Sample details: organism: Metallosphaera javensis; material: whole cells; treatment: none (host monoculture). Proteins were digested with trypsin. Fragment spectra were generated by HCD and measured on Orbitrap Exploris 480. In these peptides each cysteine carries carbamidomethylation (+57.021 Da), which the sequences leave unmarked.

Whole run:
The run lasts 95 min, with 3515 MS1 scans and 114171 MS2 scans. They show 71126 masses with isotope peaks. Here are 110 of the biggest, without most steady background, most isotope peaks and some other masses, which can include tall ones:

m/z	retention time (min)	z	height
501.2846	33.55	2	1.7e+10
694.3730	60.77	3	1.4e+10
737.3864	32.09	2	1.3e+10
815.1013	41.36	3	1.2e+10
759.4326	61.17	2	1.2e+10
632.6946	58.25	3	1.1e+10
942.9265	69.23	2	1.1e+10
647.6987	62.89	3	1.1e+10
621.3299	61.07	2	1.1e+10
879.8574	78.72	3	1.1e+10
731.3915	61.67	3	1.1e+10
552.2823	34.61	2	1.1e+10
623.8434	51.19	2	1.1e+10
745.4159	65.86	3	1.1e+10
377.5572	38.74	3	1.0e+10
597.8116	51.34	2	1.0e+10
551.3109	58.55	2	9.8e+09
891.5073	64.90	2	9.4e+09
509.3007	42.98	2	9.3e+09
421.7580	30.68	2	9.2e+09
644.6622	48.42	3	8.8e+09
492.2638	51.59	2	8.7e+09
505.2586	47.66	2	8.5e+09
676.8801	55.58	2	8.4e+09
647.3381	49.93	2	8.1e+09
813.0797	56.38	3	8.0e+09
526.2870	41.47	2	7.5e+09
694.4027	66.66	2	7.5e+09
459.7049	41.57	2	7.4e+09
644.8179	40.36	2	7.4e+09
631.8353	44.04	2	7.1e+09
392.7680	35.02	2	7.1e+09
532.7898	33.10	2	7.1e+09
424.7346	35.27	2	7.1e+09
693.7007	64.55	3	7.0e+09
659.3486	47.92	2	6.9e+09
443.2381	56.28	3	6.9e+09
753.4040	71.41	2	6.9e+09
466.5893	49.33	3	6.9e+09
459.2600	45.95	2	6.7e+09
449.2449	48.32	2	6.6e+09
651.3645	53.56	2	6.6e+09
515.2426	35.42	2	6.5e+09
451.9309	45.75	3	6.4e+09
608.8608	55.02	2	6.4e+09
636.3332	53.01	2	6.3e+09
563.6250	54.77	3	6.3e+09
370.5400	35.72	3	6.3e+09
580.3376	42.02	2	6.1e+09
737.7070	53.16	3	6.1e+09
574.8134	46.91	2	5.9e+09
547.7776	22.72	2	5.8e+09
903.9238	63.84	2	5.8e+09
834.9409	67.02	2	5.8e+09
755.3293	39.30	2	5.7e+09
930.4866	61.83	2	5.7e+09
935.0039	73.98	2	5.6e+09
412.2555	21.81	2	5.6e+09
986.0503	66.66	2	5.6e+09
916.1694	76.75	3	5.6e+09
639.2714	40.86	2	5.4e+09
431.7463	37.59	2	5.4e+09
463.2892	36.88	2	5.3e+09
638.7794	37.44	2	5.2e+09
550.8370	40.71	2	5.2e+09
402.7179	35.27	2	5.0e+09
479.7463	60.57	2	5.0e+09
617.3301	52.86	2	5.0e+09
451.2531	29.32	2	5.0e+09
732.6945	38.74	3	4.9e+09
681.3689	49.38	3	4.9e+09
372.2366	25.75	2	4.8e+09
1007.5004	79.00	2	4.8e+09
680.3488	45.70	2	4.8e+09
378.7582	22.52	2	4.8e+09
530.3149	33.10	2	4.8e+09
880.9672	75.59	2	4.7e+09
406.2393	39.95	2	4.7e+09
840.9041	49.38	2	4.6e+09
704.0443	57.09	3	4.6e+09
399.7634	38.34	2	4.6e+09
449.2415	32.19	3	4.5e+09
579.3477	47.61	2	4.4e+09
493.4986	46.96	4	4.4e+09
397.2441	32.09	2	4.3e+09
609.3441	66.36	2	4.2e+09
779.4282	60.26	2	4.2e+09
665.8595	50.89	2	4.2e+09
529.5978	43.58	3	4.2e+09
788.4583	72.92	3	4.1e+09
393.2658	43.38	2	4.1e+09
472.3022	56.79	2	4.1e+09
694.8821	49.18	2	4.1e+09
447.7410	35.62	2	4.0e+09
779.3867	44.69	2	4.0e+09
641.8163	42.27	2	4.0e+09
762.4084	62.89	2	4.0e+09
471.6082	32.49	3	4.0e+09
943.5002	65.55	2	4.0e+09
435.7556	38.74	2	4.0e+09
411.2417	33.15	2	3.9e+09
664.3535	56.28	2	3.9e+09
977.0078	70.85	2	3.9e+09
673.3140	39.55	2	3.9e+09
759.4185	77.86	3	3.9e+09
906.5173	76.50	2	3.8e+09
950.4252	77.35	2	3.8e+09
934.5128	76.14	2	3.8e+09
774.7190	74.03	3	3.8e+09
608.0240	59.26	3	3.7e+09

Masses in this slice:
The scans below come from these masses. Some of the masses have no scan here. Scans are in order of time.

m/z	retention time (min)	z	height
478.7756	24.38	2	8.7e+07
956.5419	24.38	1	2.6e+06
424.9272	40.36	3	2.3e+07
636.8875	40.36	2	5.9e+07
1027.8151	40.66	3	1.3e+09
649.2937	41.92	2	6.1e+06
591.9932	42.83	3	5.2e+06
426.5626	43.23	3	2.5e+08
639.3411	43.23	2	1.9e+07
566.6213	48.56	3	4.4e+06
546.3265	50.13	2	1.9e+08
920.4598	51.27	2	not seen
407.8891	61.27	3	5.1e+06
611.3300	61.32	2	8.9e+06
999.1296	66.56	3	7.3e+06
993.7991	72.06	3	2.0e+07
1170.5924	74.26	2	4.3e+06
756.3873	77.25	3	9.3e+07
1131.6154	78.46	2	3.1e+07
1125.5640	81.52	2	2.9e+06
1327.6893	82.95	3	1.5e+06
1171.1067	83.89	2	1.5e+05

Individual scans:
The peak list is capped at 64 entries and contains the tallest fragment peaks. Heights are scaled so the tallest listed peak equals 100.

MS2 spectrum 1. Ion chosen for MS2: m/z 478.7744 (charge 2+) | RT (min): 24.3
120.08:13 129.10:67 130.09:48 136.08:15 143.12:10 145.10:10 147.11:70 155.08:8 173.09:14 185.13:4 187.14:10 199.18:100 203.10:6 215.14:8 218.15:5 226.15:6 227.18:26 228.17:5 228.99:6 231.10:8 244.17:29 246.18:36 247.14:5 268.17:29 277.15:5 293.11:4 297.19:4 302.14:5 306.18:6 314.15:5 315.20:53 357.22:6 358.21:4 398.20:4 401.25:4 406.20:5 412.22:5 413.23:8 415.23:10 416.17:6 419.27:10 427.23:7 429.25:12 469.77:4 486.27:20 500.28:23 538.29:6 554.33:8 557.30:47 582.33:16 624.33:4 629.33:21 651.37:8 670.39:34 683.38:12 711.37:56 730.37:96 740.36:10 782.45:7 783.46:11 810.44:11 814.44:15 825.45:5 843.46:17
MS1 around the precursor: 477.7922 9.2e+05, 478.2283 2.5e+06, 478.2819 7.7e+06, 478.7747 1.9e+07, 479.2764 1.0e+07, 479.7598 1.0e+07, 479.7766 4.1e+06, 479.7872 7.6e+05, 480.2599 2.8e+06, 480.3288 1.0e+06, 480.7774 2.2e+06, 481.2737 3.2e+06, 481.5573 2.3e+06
Match: K[Methyl]YLYEVK
Confidence: highly likely
Ions assigned: y1 (147.11) | y2 (246.18) | y4 (538.29) | y5 (651.37) | y6 (814.44) | b2 (306.18) | b3 (419.27) | b4 (582.33) | b5 (711.37) | b6 (810.44) | y1-H2O (129.10) | y1-NH3 (130.09) | y3-H2O (357.22) | b3-H2O (401.25) | a4 (554.33) | a5 (683.38) | a6 (782.45) | prec-H2O^2+ (469.77) | int(LYE) (406.20) | Imm-Y (136.08)

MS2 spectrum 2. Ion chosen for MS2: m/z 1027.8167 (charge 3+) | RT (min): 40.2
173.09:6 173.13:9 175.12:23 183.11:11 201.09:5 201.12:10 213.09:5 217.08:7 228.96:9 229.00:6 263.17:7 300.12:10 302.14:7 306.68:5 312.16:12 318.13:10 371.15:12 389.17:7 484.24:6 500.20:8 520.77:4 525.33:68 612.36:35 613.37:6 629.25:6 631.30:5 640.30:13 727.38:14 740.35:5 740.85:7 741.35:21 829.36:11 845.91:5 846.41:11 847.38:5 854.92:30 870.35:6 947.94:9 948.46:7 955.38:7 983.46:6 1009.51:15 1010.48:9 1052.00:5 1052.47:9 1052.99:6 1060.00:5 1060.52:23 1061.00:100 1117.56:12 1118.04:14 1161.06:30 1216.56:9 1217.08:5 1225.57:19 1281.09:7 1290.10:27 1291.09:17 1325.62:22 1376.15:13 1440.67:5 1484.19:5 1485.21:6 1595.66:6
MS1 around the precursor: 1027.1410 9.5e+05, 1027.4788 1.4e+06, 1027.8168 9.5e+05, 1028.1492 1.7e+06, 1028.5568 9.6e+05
Match: unknown

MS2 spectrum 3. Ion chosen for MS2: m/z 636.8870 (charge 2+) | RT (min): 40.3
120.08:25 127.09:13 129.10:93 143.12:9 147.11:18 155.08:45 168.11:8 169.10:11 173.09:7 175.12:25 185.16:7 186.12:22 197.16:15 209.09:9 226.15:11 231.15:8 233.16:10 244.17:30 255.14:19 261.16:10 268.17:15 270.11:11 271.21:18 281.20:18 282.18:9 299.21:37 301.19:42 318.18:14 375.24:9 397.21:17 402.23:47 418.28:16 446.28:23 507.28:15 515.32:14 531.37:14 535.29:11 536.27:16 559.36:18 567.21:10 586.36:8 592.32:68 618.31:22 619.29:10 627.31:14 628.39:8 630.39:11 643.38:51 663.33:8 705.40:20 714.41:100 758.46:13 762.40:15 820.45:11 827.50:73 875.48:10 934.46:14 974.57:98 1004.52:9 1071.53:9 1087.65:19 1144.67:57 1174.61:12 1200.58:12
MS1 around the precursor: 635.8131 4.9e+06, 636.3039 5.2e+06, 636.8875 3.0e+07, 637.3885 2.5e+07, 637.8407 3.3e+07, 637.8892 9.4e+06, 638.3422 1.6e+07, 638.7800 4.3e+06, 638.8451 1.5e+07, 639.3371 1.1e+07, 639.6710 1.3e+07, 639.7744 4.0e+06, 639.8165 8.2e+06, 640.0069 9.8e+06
Match: KGIFLAGAITGPK
Confidence: almost certain
Ions assigned: y1 (147.11) | y2 (244.17) | y3 (301.19) | y4 (402.23) | y5 (515.32) | y6 (586.36) | y7 (643.38) | y8 (714.41) | y9 (827.50) | y10 (974.57) | y11 (1087.65) | y12 (1144.67) | b2 (186.12) | b3 (299.21) | b4 (446.28) | b5 (559.36) | b8 (758.46) | y1-H2O (129.10) | y2-H2O (226.15) | b2-H2O (168.11) | b2-NH3 (169.10) | b3-H2O (281.20) | b3-NH3 (282.18) | a3 (271.21) | a4 (418.28) | a5 (531.37) | int(GP-CO) (127.09) | int(GP) (155.08) | int(IF-CO) (233.16) | int(IF) (261.16) | int(GIF) (318.18) | Imm-F (120.08)

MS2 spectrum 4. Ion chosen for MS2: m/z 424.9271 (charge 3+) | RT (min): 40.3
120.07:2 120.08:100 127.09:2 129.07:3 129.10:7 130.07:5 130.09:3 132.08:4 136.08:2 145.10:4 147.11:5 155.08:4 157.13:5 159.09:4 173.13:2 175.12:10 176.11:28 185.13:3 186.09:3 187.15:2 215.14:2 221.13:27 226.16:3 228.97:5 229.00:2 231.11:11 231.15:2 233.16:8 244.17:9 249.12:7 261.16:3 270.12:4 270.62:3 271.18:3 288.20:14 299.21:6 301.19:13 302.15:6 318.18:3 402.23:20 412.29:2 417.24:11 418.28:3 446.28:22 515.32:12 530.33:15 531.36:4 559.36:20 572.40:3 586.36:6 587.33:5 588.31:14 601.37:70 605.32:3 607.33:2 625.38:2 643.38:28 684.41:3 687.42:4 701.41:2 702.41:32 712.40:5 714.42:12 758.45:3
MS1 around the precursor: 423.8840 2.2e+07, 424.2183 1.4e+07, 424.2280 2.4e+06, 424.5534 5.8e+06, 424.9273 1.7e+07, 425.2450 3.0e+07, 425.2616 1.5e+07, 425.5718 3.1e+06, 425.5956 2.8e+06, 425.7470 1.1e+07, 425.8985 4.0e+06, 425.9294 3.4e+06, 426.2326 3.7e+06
Same neutral mass as scan 3, in a different charge state and at about the same time. Shared peaks include scan 3's y1, y2, y3, y4, y5, y6, y7 and y8.
Match: KGIFLAGAITGPK
Confidence: almost certain
Ions assigned: y1 (147.11) | y2 (244.17) | y3 (301.19) | y4 (402.23) | y5 (515.32) | y6 (586.36) | y7 (643.38) | y8 (714.42) | b3 (299.21) | b4 (446.28) | b5 (559.36) | b7 (687.42) | b8 (758.45) | y1-H2O (129.10) | y1-NH3 (130.09) | y2-H2O (226.16) | b5-H2O^2+ (271.18) | a4 (418.28) | a5 (531.36) | int(GP-CO) (127.09) | int(AG) (129.07) | int(GP) (155.08) | int(LA-CO) (157.13) | int(LA) (185.13) | int(IT-CO) (187.15) | int(IT) (215.14) | int(IF-CO) (233.16) | int(IF) (261.16) | int(GIF) (318.18) | Imm-F (120.08)

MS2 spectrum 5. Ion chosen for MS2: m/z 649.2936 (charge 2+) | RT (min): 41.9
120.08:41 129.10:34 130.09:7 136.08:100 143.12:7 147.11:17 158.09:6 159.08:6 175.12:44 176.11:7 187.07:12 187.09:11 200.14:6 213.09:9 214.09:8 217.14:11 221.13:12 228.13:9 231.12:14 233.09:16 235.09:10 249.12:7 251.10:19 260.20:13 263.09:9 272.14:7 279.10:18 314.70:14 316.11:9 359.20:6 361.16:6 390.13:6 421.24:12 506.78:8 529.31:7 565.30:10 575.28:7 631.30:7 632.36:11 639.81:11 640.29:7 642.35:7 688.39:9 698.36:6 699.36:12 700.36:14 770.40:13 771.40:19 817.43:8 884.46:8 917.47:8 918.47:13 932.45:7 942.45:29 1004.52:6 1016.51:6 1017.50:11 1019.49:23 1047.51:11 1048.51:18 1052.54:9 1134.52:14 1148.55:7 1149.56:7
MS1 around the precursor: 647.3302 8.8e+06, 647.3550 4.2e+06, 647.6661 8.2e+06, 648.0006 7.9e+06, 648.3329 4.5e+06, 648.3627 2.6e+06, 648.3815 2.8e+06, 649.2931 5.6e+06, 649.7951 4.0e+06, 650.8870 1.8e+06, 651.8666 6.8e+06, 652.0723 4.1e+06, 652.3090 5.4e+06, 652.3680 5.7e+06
Match: YDSDEADEILK
Confidence: almost certain
Ions assigned: y1 (147.11) | y2 (260.20) | y6 (688.39) | y7 (817.43) | y8 (932.45) | y9 (1019.49) | y10 (1134.52) | b2 (279.10) | y1-H2O (129.10) | y1-NH3 (130.09) | a2 (251.10) | prec-H2O^2+ (640.29) | int(DEA) (316.11) | Imm-Y (136.08)

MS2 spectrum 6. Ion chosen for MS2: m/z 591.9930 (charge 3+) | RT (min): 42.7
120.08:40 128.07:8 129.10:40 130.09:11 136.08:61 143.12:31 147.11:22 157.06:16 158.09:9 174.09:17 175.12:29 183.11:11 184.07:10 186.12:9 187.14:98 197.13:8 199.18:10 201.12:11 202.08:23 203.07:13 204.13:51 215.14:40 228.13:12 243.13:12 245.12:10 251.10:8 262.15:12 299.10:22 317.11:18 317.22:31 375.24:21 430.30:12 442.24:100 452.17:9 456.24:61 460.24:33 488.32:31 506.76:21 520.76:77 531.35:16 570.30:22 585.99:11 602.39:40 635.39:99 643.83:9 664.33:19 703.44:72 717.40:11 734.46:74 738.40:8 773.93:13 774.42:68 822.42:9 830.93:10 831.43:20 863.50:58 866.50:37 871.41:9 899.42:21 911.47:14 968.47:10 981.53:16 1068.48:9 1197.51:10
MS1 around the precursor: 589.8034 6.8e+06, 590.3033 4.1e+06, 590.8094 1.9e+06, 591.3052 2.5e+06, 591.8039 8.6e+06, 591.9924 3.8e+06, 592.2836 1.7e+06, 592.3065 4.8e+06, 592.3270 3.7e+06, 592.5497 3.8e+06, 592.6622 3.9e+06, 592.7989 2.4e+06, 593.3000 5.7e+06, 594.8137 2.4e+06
Match: LNAK[Methyl]FEGHEVFLLSR
Confidence: more likely than not
Alternatives: LNAKFE[Methyl]GHEVFLLSR [less likely]
The doubt is over which residue is modified.
Ions assigned under the best match: y1 (175.12) | y3 (375.24) | y4 (488.32) | y5 (635.39) | y6 (734.46) | y7 (863.50) | y12^2+ (738.40) | y13^2+ (773.93) | b2 (228.13) | b7 (774.42) | b8 (911.47) | b8^2+ (456.24) | b9^2+ (520.76) | b10^2+ (570.30) | b11^2+ (643.83) | y1-NH3 (158.09) | y2-NH3 (245.12) | prec-H2O^3+ (585.99) | int(LS-H2O) (183.11) | int(LS) (201.12) | Imm-F (120.08)

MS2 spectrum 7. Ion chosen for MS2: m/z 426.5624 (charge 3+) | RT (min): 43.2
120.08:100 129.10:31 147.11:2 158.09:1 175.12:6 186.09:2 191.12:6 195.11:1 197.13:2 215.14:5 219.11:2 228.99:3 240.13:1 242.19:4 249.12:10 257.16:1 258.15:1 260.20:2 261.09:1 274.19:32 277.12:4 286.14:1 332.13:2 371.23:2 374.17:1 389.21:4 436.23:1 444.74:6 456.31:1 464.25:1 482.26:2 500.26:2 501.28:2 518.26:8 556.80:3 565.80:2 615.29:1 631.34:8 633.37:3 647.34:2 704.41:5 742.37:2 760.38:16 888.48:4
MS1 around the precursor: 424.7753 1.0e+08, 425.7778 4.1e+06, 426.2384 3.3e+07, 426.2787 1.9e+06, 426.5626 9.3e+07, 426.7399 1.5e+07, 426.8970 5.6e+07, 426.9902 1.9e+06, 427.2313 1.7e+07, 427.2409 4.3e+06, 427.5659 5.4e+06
Match: FELKEIEDVR
Confidence: almost certain
Ions assigned: y1 (175.12) | y2 (274.19) | y3 (389.21) | y3^2+ (195.11) | y4 (518.26) | y5 (631.34) | y6 (760.38) | y7 (888.48) | y7^2+ (444.74) | y8^2+ (501.28) | y9^2+ (565.80) | b2 (277.12) | b5 (647.34) | y1-NH3 (158.09) | y2-NH3 (257.16) | y6-H2O (742.37) | y9-H2O^2+ (556.80) | b7-H2O^2+ (436.23) | a2 (249.12) | int(KE-H2O) (240.13) | int(LK) (242.19) | int(KE) (258.15) | int(ELK) (371.23) | Imm-F (120.08)

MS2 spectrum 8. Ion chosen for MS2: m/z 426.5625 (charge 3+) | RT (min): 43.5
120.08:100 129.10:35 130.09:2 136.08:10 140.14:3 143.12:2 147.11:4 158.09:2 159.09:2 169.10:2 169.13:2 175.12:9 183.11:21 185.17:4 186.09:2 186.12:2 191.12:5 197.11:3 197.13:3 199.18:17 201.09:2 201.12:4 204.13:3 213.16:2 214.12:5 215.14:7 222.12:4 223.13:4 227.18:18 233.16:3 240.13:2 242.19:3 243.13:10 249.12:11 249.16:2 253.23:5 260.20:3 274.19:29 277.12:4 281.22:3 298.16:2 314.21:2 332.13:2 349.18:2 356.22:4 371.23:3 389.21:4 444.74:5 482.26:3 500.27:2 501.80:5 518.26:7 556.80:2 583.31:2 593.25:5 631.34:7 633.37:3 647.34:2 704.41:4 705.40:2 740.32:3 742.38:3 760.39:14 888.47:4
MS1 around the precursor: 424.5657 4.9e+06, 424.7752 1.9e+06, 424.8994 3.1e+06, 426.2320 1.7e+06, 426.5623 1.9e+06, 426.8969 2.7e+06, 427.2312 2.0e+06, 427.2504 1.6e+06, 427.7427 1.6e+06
Same precursor as scan 7 and at about the same time. Recurring here: scan 7's y1, y2, y3, y4, y5, y6, y7 and y7^2+.
Match: FELKEIEDVR
Confidence: almost certain
Ions assigned: y1 (175.12) | y2 (274.19) | y3 (389.21) | y4 (518.26) | y5 (631.34) | y6 (760.39) | y7 (888.47) | y7^2+ (444.74) | b2 (277.12) | b5 (647.34) | y1-NH3 (158.09) | y6-H2O (742.38) | y9-H2O^2+ (556.80) | a2 (249.12) | int(EL-CO) (215.14) | int(LK) (242.19) | int(EL) (243.13) | int(ELK) (371.23) | Imm-F (120.08)

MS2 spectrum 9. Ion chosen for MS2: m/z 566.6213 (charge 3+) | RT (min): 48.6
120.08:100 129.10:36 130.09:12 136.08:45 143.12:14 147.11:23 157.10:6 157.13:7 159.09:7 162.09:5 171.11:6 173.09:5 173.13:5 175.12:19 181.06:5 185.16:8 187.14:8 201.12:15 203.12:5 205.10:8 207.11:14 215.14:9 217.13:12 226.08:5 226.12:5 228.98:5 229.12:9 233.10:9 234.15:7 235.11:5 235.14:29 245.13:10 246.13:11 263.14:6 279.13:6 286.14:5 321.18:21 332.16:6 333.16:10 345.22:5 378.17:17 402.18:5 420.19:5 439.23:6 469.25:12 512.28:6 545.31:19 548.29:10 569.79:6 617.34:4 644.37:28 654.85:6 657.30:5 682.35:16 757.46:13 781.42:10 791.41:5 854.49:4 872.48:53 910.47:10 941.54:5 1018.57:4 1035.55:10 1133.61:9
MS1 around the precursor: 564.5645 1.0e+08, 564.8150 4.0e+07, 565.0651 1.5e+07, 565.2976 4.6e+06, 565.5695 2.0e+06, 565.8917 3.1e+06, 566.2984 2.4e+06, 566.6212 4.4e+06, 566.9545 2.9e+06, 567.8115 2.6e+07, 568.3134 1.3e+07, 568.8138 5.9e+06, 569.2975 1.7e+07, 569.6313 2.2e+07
Match: QNFGLDLEVDKTYR
Confidence: almost certain
Ions assigned: y1 (175.12) | y3 (439.23) | y5 (682.35) | y6 (781.42) | y7 (910.47) | y8^2+ (512.28) | y9^2+ (569.79) | y11^2+ (654.85) | y5-NH3^2+ (333.16) | y10-H2O^2+ (617.34) | b2-NH3 (226.08) | b6-H2O (657.30) | int(GLD) (286.14) | Imm-F (120.08) | Imm-Y (136.08)

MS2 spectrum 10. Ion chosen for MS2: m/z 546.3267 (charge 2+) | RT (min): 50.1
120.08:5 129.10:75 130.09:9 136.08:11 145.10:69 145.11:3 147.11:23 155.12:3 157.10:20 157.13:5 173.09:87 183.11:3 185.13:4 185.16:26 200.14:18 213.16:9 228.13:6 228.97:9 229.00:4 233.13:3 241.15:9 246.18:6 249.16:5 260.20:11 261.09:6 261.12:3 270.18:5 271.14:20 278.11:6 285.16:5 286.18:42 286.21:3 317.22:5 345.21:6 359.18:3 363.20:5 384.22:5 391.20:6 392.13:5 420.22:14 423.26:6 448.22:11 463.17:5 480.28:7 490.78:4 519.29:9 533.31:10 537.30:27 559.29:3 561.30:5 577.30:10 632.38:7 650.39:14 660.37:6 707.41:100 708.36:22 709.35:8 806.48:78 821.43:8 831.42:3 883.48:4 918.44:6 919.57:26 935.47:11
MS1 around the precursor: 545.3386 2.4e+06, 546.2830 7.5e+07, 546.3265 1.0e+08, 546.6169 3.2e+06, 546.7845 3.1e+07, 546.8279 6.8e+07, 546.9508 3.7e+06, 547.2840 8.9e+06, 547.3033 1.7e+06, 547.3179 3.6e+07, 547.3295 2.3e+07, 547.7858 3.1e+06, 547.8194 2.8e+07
Match: TAIVGLGGYIK
Confidence: almost certain
Ions assigned: y1 (147.11) | y2 (260.20) | y3 (423.26) | y4 (480.28) | y5 (537.30) | y6 (650.39) | y7 (707.41) | y8 (806.48) | y9 (919.57) | b2 (173.09) | b3 (286.18) | y1-H2O (129.10) | y1-NH3 (130.09) | a2 (145.10) | int(VG) (157.10) | int(AI-CO) (157.13) | int(AI) (185.13) | int(IV-CO) (185.16) | int(IV) (213.16) | int(GLG) (228.13) | int(IVG) (270.18) | int(GGY) (278.11) | int(GLGG) (285.16) | int(LGGY) (391.20) | Imm-Y (136.08)

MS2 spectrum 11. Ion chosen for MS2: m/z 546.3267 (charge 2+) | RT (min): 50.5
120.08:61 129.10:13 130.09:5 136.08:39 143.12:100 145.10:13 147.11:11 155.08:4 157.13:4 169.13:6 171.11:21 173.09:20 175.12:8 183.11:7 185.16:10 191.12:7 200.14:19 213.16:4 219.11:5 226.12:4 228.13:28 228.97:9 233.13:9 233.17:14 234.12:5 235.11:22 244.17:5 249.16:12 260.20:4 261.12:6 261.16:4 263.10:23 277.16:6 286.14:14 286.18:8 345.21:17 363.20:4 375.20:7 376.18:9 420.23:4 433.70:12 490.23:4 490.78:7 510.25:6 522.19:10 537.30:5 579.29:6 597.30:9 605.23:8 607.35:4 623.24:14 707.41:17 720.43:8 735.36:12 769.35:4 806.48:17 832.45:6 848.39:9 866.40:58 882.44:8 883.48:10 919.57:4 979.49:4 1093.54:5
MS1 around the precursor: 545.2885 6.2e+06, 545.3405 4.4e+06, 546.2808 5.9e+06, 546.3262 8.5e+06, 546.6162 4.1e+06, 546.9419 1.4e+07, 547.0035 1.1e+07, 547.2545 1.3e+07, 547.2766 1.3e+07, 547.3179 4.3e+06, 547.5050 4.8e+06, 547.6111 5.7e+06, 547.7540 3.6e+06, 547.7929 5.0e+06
Same precursor as scan 10 and at about the same time. The peaks in common include scan 10's b2, b3, y1, y2, y5, y7, y8 and y9.
Match: TAIVGLGGYIK
Confidence: almost certain
Ions assigned: y1 (147.11) | y2 (260.20) | y5 (537.30) | y7 (707.41) | y8 (806.48) | y9 (919.57) | b2 (173.09) | b3 (286.18) | b9 (832.45) | y1-H2O (129.10) | y1-NH3 (130.09) | b2-H2O (155.08) | a2 (145.10) | Imm-Y (136.08)
Looks chimeric with: GIDFINIPGDHDTPK (3+), giving b2 (171.11) | y2 (244.17) | b3 (286.14) | y3 (345.21) | y5 (597.30) | y7 (769.35) | y8 (866.40) | y9 (979.49) | y10 (1093.54)

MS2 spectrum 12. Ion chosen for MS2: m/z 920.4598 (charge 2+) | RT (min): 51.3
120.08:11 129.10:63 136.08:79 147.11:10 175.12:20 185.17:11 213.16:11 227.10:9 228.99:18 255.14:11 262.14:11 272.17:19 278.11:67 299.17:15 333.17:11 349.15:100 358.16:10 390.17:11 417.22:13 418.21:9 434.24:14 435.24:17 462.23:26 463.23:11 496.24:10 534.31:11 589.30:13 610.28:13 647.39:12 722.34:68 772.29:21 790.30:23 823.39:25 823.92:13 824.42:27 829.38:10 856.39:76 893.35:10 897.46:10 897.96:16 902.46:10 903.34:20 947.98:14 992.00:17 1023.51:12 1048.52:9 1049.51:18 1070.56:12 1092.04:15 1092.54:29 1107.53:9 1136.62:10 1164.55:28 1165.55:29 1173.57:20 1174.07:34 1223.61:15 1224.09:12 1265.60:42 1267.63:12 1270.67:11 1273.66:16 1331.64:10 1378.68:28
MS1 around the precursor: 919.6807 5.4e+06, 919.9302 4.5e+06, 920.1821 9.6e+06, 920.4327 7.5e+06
Match: YNALITGGNITPEYAKD
Confidence: almost certain
Ions assigned: y2 (262.14) | y3 (333.17) | y4 (496.24) | y6 (722.34) | y10 (1107.53) | y11 (1164.55) | y12 (1265.60) | y13 (1378.68) | b2 (278.11) | b3 (349.15) | b4 (462.23) | a4 (434.24) | int(NAL) (299.17) | int(PEY) (390.17) | Imm-Y (136.08) | y11 isotope (1165.55)

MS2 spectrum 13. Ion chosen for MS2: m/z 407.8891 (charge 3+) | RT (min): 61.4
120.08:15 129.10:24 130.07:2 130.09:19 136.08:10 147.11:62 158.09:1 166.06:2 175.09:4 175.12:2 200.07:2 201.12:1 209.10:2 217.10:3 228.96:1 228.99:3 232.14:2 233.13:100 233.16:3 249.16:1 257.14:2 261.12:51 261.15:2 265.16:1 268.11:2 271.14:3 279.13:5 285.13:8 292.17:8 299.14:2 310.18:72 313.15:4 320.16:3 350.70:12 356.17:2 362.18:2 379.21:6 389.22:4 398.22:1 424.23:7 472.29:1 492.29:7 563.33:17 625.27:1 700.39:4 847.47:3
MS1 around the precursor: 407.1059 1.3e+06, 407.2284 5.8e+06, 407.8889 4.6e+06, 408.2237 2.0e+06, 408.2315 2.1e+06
Match: NFIFHALFGR
Confidence: almost certain
Ions assigned: y1 (175.12) | y2 (232.14) | y3 (379.21) | y4 (492.29) | y5 (563.33) | y6 (700.39) | y6^2+ (350.70) | y7^2+ (424.23) | y1-NH3 (158.09) | y3-NH3 (362.18) | Imm-F (120.08)

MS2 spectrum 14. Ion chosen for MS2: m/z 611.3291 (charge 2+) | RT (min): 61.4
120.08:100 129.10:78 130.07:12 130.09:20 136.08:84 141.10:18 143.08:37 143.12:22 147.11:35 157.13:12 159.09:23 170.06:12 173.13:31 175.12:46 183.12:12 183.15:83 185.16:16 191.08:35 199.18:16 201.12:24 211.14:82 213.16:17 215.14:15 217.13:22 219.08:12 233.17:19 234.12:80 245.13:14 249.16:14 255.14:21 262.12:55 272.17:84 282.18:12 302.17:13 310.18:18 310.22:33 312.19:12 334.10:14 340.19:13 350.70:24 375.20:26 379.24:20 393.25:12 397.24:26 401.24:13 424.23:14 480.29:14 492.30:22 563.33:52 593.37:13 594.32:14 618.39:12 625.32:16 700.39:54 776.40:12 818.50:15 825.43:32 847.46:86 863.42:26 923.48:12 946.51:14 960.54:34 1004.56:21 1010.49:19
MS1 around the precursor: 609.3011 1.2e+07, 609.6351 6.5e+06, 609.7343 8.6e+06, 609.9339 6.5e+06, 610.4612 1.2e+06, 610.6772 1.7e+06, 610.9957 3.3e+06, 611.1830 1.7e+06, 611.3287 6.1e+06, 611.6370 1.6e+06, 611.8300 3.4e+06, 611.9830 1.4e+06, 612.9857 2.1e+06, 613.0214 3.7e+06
The same neutral mass as scan 13, in a different charge state and at about the same time. Shared peaks include that scan's y1, y5, y6, y6^2+ and y7^2+.
Match: NFIFHALFGR
Confidence: almost certain
Ions assigned: y1 (175.12) | y5 (563.33) | y6 (700.39) | y6^2+ (350.70) | y7 (847.46) | y7^2+ (424.23) | y8 (960.54) | b2 (262.12) | b3 (375.20) | b7-H2O (825.43) | a2 (234.12) | Imm-F (120.08)

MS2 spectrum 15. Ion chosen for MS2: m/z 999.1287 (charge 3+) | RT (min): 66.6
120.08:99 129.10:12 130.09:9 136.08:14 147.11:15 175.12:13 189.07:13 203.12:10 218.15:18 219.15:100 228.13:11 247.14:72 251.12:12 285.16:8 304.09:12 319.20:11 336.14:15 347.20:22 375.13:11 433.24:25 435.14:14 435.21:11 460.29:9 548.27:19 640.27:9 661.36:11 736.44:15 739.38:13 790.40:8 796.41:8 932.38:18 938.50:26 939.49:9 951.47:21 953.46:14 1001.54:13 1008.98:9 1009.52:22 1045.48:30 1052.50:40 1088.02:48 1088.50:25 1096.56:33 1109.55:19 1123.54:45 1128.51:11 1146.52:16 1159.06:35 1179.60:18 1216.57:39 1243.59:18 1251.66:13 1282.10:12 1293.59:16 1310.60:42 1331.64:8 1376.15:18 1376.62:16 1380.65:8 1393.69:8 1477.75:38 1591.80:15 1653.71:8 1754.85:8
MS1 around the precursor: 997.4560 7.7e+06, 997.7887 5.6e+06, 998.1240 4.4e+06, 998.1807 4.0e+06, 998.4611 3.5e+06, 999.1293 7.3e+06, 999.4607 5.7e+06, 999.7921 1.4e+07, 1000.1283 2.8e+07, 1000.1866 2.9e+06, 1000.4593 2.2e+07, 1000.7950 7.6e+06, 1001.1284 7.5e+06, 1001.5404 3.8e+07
Match: HYGPGQYEITFSSADVM[Oxidation]SASDYLITAR
Confidence: almost certain
Ions assigned: y1 (175.12) | y3 (347.20) | y4 (460.29) | y6 (736.44) | y8 (938.50) | y9 (1009.52) | y10 (1096.56) | y11 (1243.59) | b6 (640.27) | b8 (932.38) | b9 (1045.48) | b10 (1146.52) | b11 (1293.59) | b12 (1380.65) | b15 (1653.71) | y11-CH4SO (1179.60) | y13-CH4SO (1393.69) | y20-H2O^2+ (1088.02) | y20-NH3^2+ (1088.50) | y24-H2O^2+ (1310.60) | b10-H2O (1128.51) | Imm-F (120.08) | Imm-Y (136.08)

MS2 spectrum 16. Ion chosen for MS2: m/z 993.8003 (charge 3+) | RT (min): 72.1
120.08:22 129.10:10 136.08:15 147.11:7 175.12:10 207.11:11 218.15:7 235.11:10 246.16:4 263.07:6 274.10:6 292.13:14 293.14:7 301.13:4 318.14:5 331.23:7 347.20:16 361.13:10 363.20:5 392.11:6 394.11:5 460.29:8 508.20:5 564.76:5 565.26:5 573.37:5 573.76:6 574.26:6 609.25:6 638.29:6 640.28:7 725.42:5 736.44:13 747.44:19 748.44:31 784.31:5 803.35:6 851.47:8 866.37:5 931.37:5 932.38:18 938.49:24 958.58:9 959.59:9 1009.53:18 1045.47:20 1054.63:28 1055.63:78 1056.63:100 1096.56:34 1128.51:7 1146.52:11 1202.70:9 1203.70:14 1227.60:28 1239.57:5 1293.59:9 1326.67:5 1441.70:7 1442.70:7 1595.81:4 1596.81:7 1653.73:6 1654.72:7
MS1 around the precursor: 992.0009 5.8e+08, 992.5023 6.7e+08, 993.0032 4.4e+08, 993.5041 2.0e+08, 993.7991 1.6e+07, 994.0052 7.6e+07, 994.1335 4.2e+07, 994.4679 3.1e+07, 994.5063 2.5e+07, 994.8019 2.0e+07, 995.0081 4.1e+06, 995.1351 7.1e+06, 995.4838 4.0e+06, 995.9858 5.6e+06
Compared with scan 15, this peptide measures about 15.99 Da lighter. The peaks in common include scan 15's b15, y1, y3, y4, y6, y8, y9 and y10. Moved by the same mass: that scan's y11 to 1227.60.
Match: HYGPGQYEITFSSADVMSASDYLITAR
Confidence: almost certain
Ions assigned: y1 (175.12) | y2 (246.16) | y3 (347.20) | y4 (460.29) | y5 (573.37) | y6 (736.44) | y7 (851.47) | y8 (938.49) | y9 (1009.53) | y10 (1096.56) | y11 (1227.60) | y12 (1326.67) | y13 (1441.70) | b2 (301.13) | b6 (640.28) | b7 (803.35) | b8 (932.38) | b9 (1045.47) | b10 (1146.52) | b10^2+ (573.76) | b11 (1293.59) | b15 (1653.73) | b10-H2O (1128.51) | b10-H2O^2+ (564.76) | b11-H2O^2+ (638.29) | int(FS-CO) (207.11) | int(FS) (235.11) | int(SAD) (274.10) | int(QY) (292.13) | int(YGP) (318.14) | int(SSAD) (361.13) | Imm-F (120.08) | Imm-Y (136.08) | b10-H2O^2+ isotope (565.26) | b10^2+ isotope (574.26) | y13 isotope (1442.70) | b15 isotope (1654.72)

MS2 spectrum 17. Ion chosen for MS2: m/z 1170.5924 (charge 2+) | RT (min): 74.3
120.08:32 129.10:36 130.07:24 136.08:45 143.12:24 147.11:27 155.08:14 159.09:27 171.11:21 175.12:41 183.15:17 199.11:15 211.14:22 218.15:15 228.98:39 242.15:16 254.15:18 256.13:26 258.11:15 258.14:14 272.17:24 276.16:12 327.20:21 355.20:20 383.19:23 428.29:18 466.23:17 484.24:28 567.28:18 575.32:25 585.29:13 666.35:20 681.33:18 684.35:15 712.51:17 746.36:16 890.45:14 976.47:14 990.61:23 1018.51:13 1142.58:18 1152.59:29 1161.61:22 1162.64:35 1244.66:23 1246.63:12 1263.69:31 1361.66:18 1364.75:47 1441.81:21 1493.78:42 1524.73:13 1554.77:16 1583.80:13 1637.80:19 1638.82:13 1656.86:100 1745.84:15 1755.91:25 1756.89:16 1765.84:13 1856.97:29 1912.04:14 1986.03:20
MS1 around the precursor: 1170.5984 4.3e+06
Match: TPGVETVYETTGDYDIIVIVR
Confidence: highly likely
Ions assigned: y1 (175.12) | y6 (712.51) | y8 (990.61) | y10 (1162.64) | y11 (1263.69) | y12 (1364.75) | y13 (1493.78) | y14 (1656.86) | y15 (1755.91) | y16 (1856.97) | y17 (1986.03) | b2 (199.11) | b3 (256.13) | b4 (355.20) | b5 (484.24) | b6 (585.29) | b7 (684.35) | b9 (976.47) | y14-H2O (1638.82) | b5-H2O (466.23) | b6-H2O (567.28) | b7-H2O (666.35) | a2 (171.11) | a4 (327.20) | prec-H2O^2+ (1161.61) | int(PG) (155.08) | int(PGV) (254.15) | int(PGVE) (383.19) | Imm-Y (136.08)

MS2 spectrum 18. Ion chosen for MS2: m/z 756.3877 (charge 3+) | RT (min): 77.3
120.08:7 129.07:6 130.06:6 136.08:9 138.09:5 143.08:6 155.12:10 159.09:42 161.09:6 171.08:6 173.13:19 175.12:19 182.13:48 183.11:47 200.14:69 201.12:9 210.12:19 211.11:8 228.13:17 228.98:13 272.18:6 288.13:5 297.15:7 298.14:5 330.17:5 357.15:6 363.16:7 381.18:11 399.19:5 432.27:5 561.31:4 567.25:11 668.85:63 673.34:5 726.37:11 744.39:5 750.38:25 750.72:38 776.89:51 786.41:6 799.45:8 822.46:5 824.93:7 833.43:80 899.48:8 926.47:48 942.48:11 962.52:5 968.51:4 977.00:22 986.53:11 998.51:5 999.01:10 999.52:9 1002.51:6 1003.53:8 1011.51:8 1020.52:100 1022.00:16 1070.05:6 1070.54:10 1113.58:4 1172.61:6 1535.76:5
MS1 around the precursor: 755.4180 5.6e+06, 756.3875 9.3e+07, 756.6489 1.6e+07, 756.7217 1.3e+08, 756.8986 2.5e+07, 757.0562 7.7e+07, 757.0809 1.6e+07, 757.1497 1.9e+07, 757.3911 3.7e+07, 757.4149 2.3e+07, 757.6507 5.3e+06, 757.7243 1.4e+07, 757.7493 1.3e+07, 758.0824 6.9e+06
Match: QVSTWLTDFWSLLEETRR
Confidence: almost certain
Ions assigned: y1 (175.12) | y3 (432.27) | y4 (561.31) | y10^2+ (668.85) | y11^2+ (726.37) | y12^2+ (776.89) | y13^2+ (833.43) | y14^2+ (926.47) | y15^2+ (977.00) | y16^2+ (1020.52) | y17^2+ (1070.05) | b2 (228.13) | y6-NH3 (786.41) | y8-NH3 (986.53) | y9-NH3 (1172.61) | y12-NH3 (1535.76) | y16-H2O^2+ (1011.51) | b2-H2O (210.12) | b2-NH3 (211.11) | b3-H2O (297.15) | b3-NH3 (298.14) | b4-NH3 (399.19) | a2 (200.14) | prec-H2O^3+ (750.38) | prec-NH3^3+ (750.72) | int(SL-CO) (173.13) | int(SL-H2O) (183.11) | int(SL) (201.12) | int(TW) (288.13) | int(LTD) (330.17) | Imm-F (120.08) | Imm-W (159.09) | y17^2+ isotope (1070.54)

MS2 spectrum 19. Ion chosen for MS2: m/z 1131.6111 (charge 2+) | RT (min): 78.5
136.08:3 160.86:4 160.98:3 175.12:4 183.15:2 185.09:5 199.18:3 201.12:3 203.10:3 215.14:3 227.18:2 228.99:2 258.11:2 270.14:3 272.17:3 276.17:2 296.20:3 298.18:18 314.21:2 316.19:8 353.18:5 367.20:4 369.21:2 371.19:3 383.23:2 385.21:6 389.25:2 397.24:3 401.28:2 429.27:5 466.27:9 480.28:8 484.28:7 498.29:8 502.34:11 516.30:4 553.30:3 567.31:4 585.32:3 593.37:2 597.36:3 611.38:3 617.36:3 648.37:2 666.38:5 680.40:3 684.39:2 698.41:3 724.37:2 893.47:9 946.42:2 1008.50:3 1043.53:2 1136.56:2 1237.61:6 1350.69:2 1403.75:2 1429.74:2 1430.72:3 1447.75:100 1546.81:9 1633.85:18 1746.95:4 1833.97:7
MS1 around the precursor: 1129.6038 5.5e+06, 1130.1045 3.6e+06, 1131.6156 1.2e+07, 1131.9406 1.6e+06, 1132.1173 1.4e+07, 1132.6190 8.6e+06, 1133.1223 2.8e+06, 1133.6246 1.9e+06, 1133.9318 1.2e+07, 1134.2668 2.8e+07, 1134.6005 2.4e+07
Match: TTLISLSVPITQDFEDLIT[Formyl]K
Confidence: highly likely
Ions assigned: y4 (502.34) | y5 (617.36) | y7 (893.47) | y8 (1008.50) | y9 (1136.56) | y10 (1237.61) | y11 (1350.69) | y12 (1447.75) | y12^2+ (724.37) | y13 (1546.81) | y14 (1633.85) | y15 (1746.95) | y16 (1833.97) | b2 (203.10) | b3 (316.19) | b4 (429.27) | b5 (516.30) | y12-H2O (1429.74) | y12-NH3 (1430.72) | b2-H2O (185.09) | b3-H2O (298.18) | b5-H2O (498.29) | b6-H2O (611.38) | b7-H2O (698.41) | a4 (401.28) | int(LI-CO) (199.18) | int(IS) (201.12) | int(TL) (215.14) | int(LI) (227.18) | int(LIS) (314.21)

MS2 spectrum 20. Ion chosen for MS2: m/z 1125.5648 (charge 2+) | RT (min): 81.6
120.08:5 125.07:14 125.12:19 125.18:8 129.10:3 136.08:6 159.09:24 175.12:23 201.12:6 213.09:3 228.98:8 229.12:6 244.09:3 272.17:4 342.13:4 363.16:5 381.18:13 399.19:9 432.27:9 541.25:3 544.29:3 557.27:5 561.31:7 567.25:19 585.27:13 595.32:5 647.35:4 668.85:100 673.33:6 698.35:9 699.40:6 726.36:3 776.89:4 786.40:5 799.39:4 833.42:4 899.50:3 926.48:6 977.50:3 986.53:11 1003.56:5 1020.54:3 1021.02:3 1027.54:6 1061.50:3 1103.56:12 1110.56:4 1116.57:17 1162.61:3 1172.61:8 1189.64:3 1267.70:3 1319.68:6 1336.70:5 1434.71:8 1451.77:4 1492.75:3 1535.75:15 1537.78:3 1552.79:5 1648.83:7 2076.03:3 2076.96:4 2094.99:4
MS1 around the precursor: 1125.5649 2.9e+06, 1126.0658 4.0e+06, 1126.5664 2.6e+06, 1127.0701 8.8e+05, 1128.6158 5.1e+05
Against scan 18, the neutral mass is about 17.03 Da lighter. The peaks in common include that scan's y1, y3, y4, y10^2+, y11^2+, y12^2+, y13^2+ and y14^2+.
Match: [Gln->pyro-Glu]-QVSTWLTDFWSLLEETRR
Confidence: almost certain
Ions assigned: y1 (175.12) | y3 (432.27) | y4 (561.31) | y8 (1003.56) | y9 (1189.64) | y9^2+ (595.32) | y10 (1336.70) | y10^2+ (668.85) | y11^2+ (726.36) | y12 (1552.79) | y12^2+ (776.89) | y13^2+ (833.42) | y14^2+ (926.48) | b4 (399.19) | b5 (585.27) | b6 (698.35) | b7 (799.39) | b9 (1061.50) | b17 (2076.03) | y4-NH3 (544.29) | y5-NH3 (673.33) | y6-NH3 (786.40) | y7-NH3 (899.50) | y8-NH3 (986.53) | y9-NH3 (1172.61) | y10-NH3 (1319.68) | y11-NH3 (1434.71) | y12-NH3 (1535.75) | y13-NH3 (1648.83) | b4-H2O (381.18) | b5-H2O (567.25) | a5 (557.27) | prec-H2O^2+ (1116.57) | int(SL) (201.12) | Imm-F (120.08) | Imm-W (159.09)

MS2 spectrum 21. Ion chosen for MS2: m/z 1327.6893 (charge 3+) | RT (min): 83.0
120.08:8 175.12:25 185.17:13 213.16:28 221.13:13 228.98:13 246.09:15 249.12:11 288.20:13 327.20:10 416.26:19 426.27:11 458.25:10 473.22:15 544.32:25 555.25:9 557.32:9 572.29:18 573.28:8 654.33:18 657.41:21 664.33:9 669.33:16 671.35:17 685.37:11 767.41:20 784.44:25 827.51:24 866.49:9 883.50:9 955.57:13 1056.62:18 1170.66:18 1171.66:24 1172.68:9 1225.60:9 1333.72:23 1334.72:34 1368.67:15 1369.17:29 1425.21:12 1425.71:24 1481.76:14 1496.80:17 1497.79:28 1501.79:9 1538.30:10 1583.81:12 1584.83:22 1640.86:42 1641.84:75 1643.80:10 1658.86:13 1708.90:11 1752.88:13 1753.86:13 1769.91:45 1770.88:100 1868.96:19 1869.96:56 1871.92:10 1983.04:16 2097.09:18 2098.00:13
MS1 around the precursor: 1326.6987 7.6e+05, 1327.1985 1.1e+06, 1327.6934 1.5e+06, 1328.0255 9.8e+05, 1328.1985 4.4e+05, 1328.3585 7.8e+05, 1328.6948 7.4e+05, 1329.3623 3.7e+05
Match: no peptide assigned

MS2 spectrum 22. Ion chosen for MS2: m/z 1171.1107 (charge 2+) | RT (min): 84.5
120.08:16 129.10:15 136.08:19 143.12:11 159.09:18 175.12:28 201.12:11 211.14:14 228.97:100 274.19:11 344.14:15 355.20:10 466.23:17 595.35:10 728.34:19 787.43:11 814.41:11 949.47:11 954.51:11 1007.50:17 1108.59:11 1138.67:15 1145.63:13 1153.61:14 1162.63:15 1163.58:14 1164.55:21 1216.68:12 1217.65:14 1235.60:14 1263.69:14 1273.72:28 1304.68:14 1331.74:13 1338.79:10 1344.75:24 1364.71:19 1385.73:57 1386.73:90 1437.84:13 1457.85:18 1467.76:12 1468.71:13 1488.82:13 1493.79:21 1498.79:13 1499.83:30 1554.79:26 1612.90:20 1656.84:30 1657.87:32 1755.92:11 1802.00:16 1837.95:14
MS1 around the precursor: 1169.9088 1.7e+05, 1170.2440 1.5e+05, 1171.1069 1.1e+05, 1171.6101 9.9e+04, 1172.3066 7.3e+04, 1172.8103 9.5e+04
Match: TPGVETVYETTGDYDIIVIVR picked at isotope +1
Confidence: highly likely
Ions assigned: y1 (175.12) | y2 (274.19) | y10 (1162.63) | y11 (1263.69) | y13 (1493.79) | y14 (1656.84) | y15 (1755.92) | b4 (355.20) | b12 (1235.60) | y10-NH3 (1145.63) | b5-H2O (466.23) | Imm-Y (136.08)

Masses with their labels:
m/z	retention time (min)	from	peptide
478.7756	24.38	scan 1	K[Methyl]YLYEVK
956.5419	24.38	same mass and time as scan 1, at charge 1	K[Methyl]YLYEVK
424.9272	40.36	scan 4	KGIFLAGAITGPK
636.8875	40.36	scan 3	KGIFLAGAITGPK
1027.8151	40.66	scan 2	unlabelled
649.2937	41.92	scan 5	YDSDEADEILK
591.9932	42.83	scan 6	LNAK[Methyl]FEGHEVFLLSR (site uncertain)
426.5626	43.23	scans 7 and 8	FELKEIEDVR
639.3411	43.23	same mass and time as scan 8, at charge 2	FELKEIEDVR
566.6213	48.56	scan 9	QNFGLDLEVDKTYR
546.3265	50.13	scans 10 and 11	TAIVGLGGYIK
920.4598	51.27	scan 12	YNALITGGNITPEYAKD
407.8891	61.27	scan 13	NFIFHALFGR
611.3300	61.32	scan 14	NFIFHALFGR
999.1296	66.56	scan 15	HYGPGQYEITFSSADVM[Oxidation]SASDYLITAR
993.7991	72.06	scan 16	HYGPGQYEITFSSADVMSASDYLITAR
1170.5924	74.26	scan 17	TPGVETVYETTGDYDIIVIVR
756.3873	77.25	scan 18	QVSTWLTDFWSLLEETRR
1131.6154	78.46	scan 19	TTLISLSVPITQDFEDLIT[Formyl]K
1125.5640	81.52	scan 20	[Gln->pyro-Glu]-QVSTWLTDFWSLLEETRR
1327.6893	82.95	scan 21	unlabelled
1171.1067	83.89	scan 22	TPGVETVYETTGDYDIIVIVR picked at isotope +1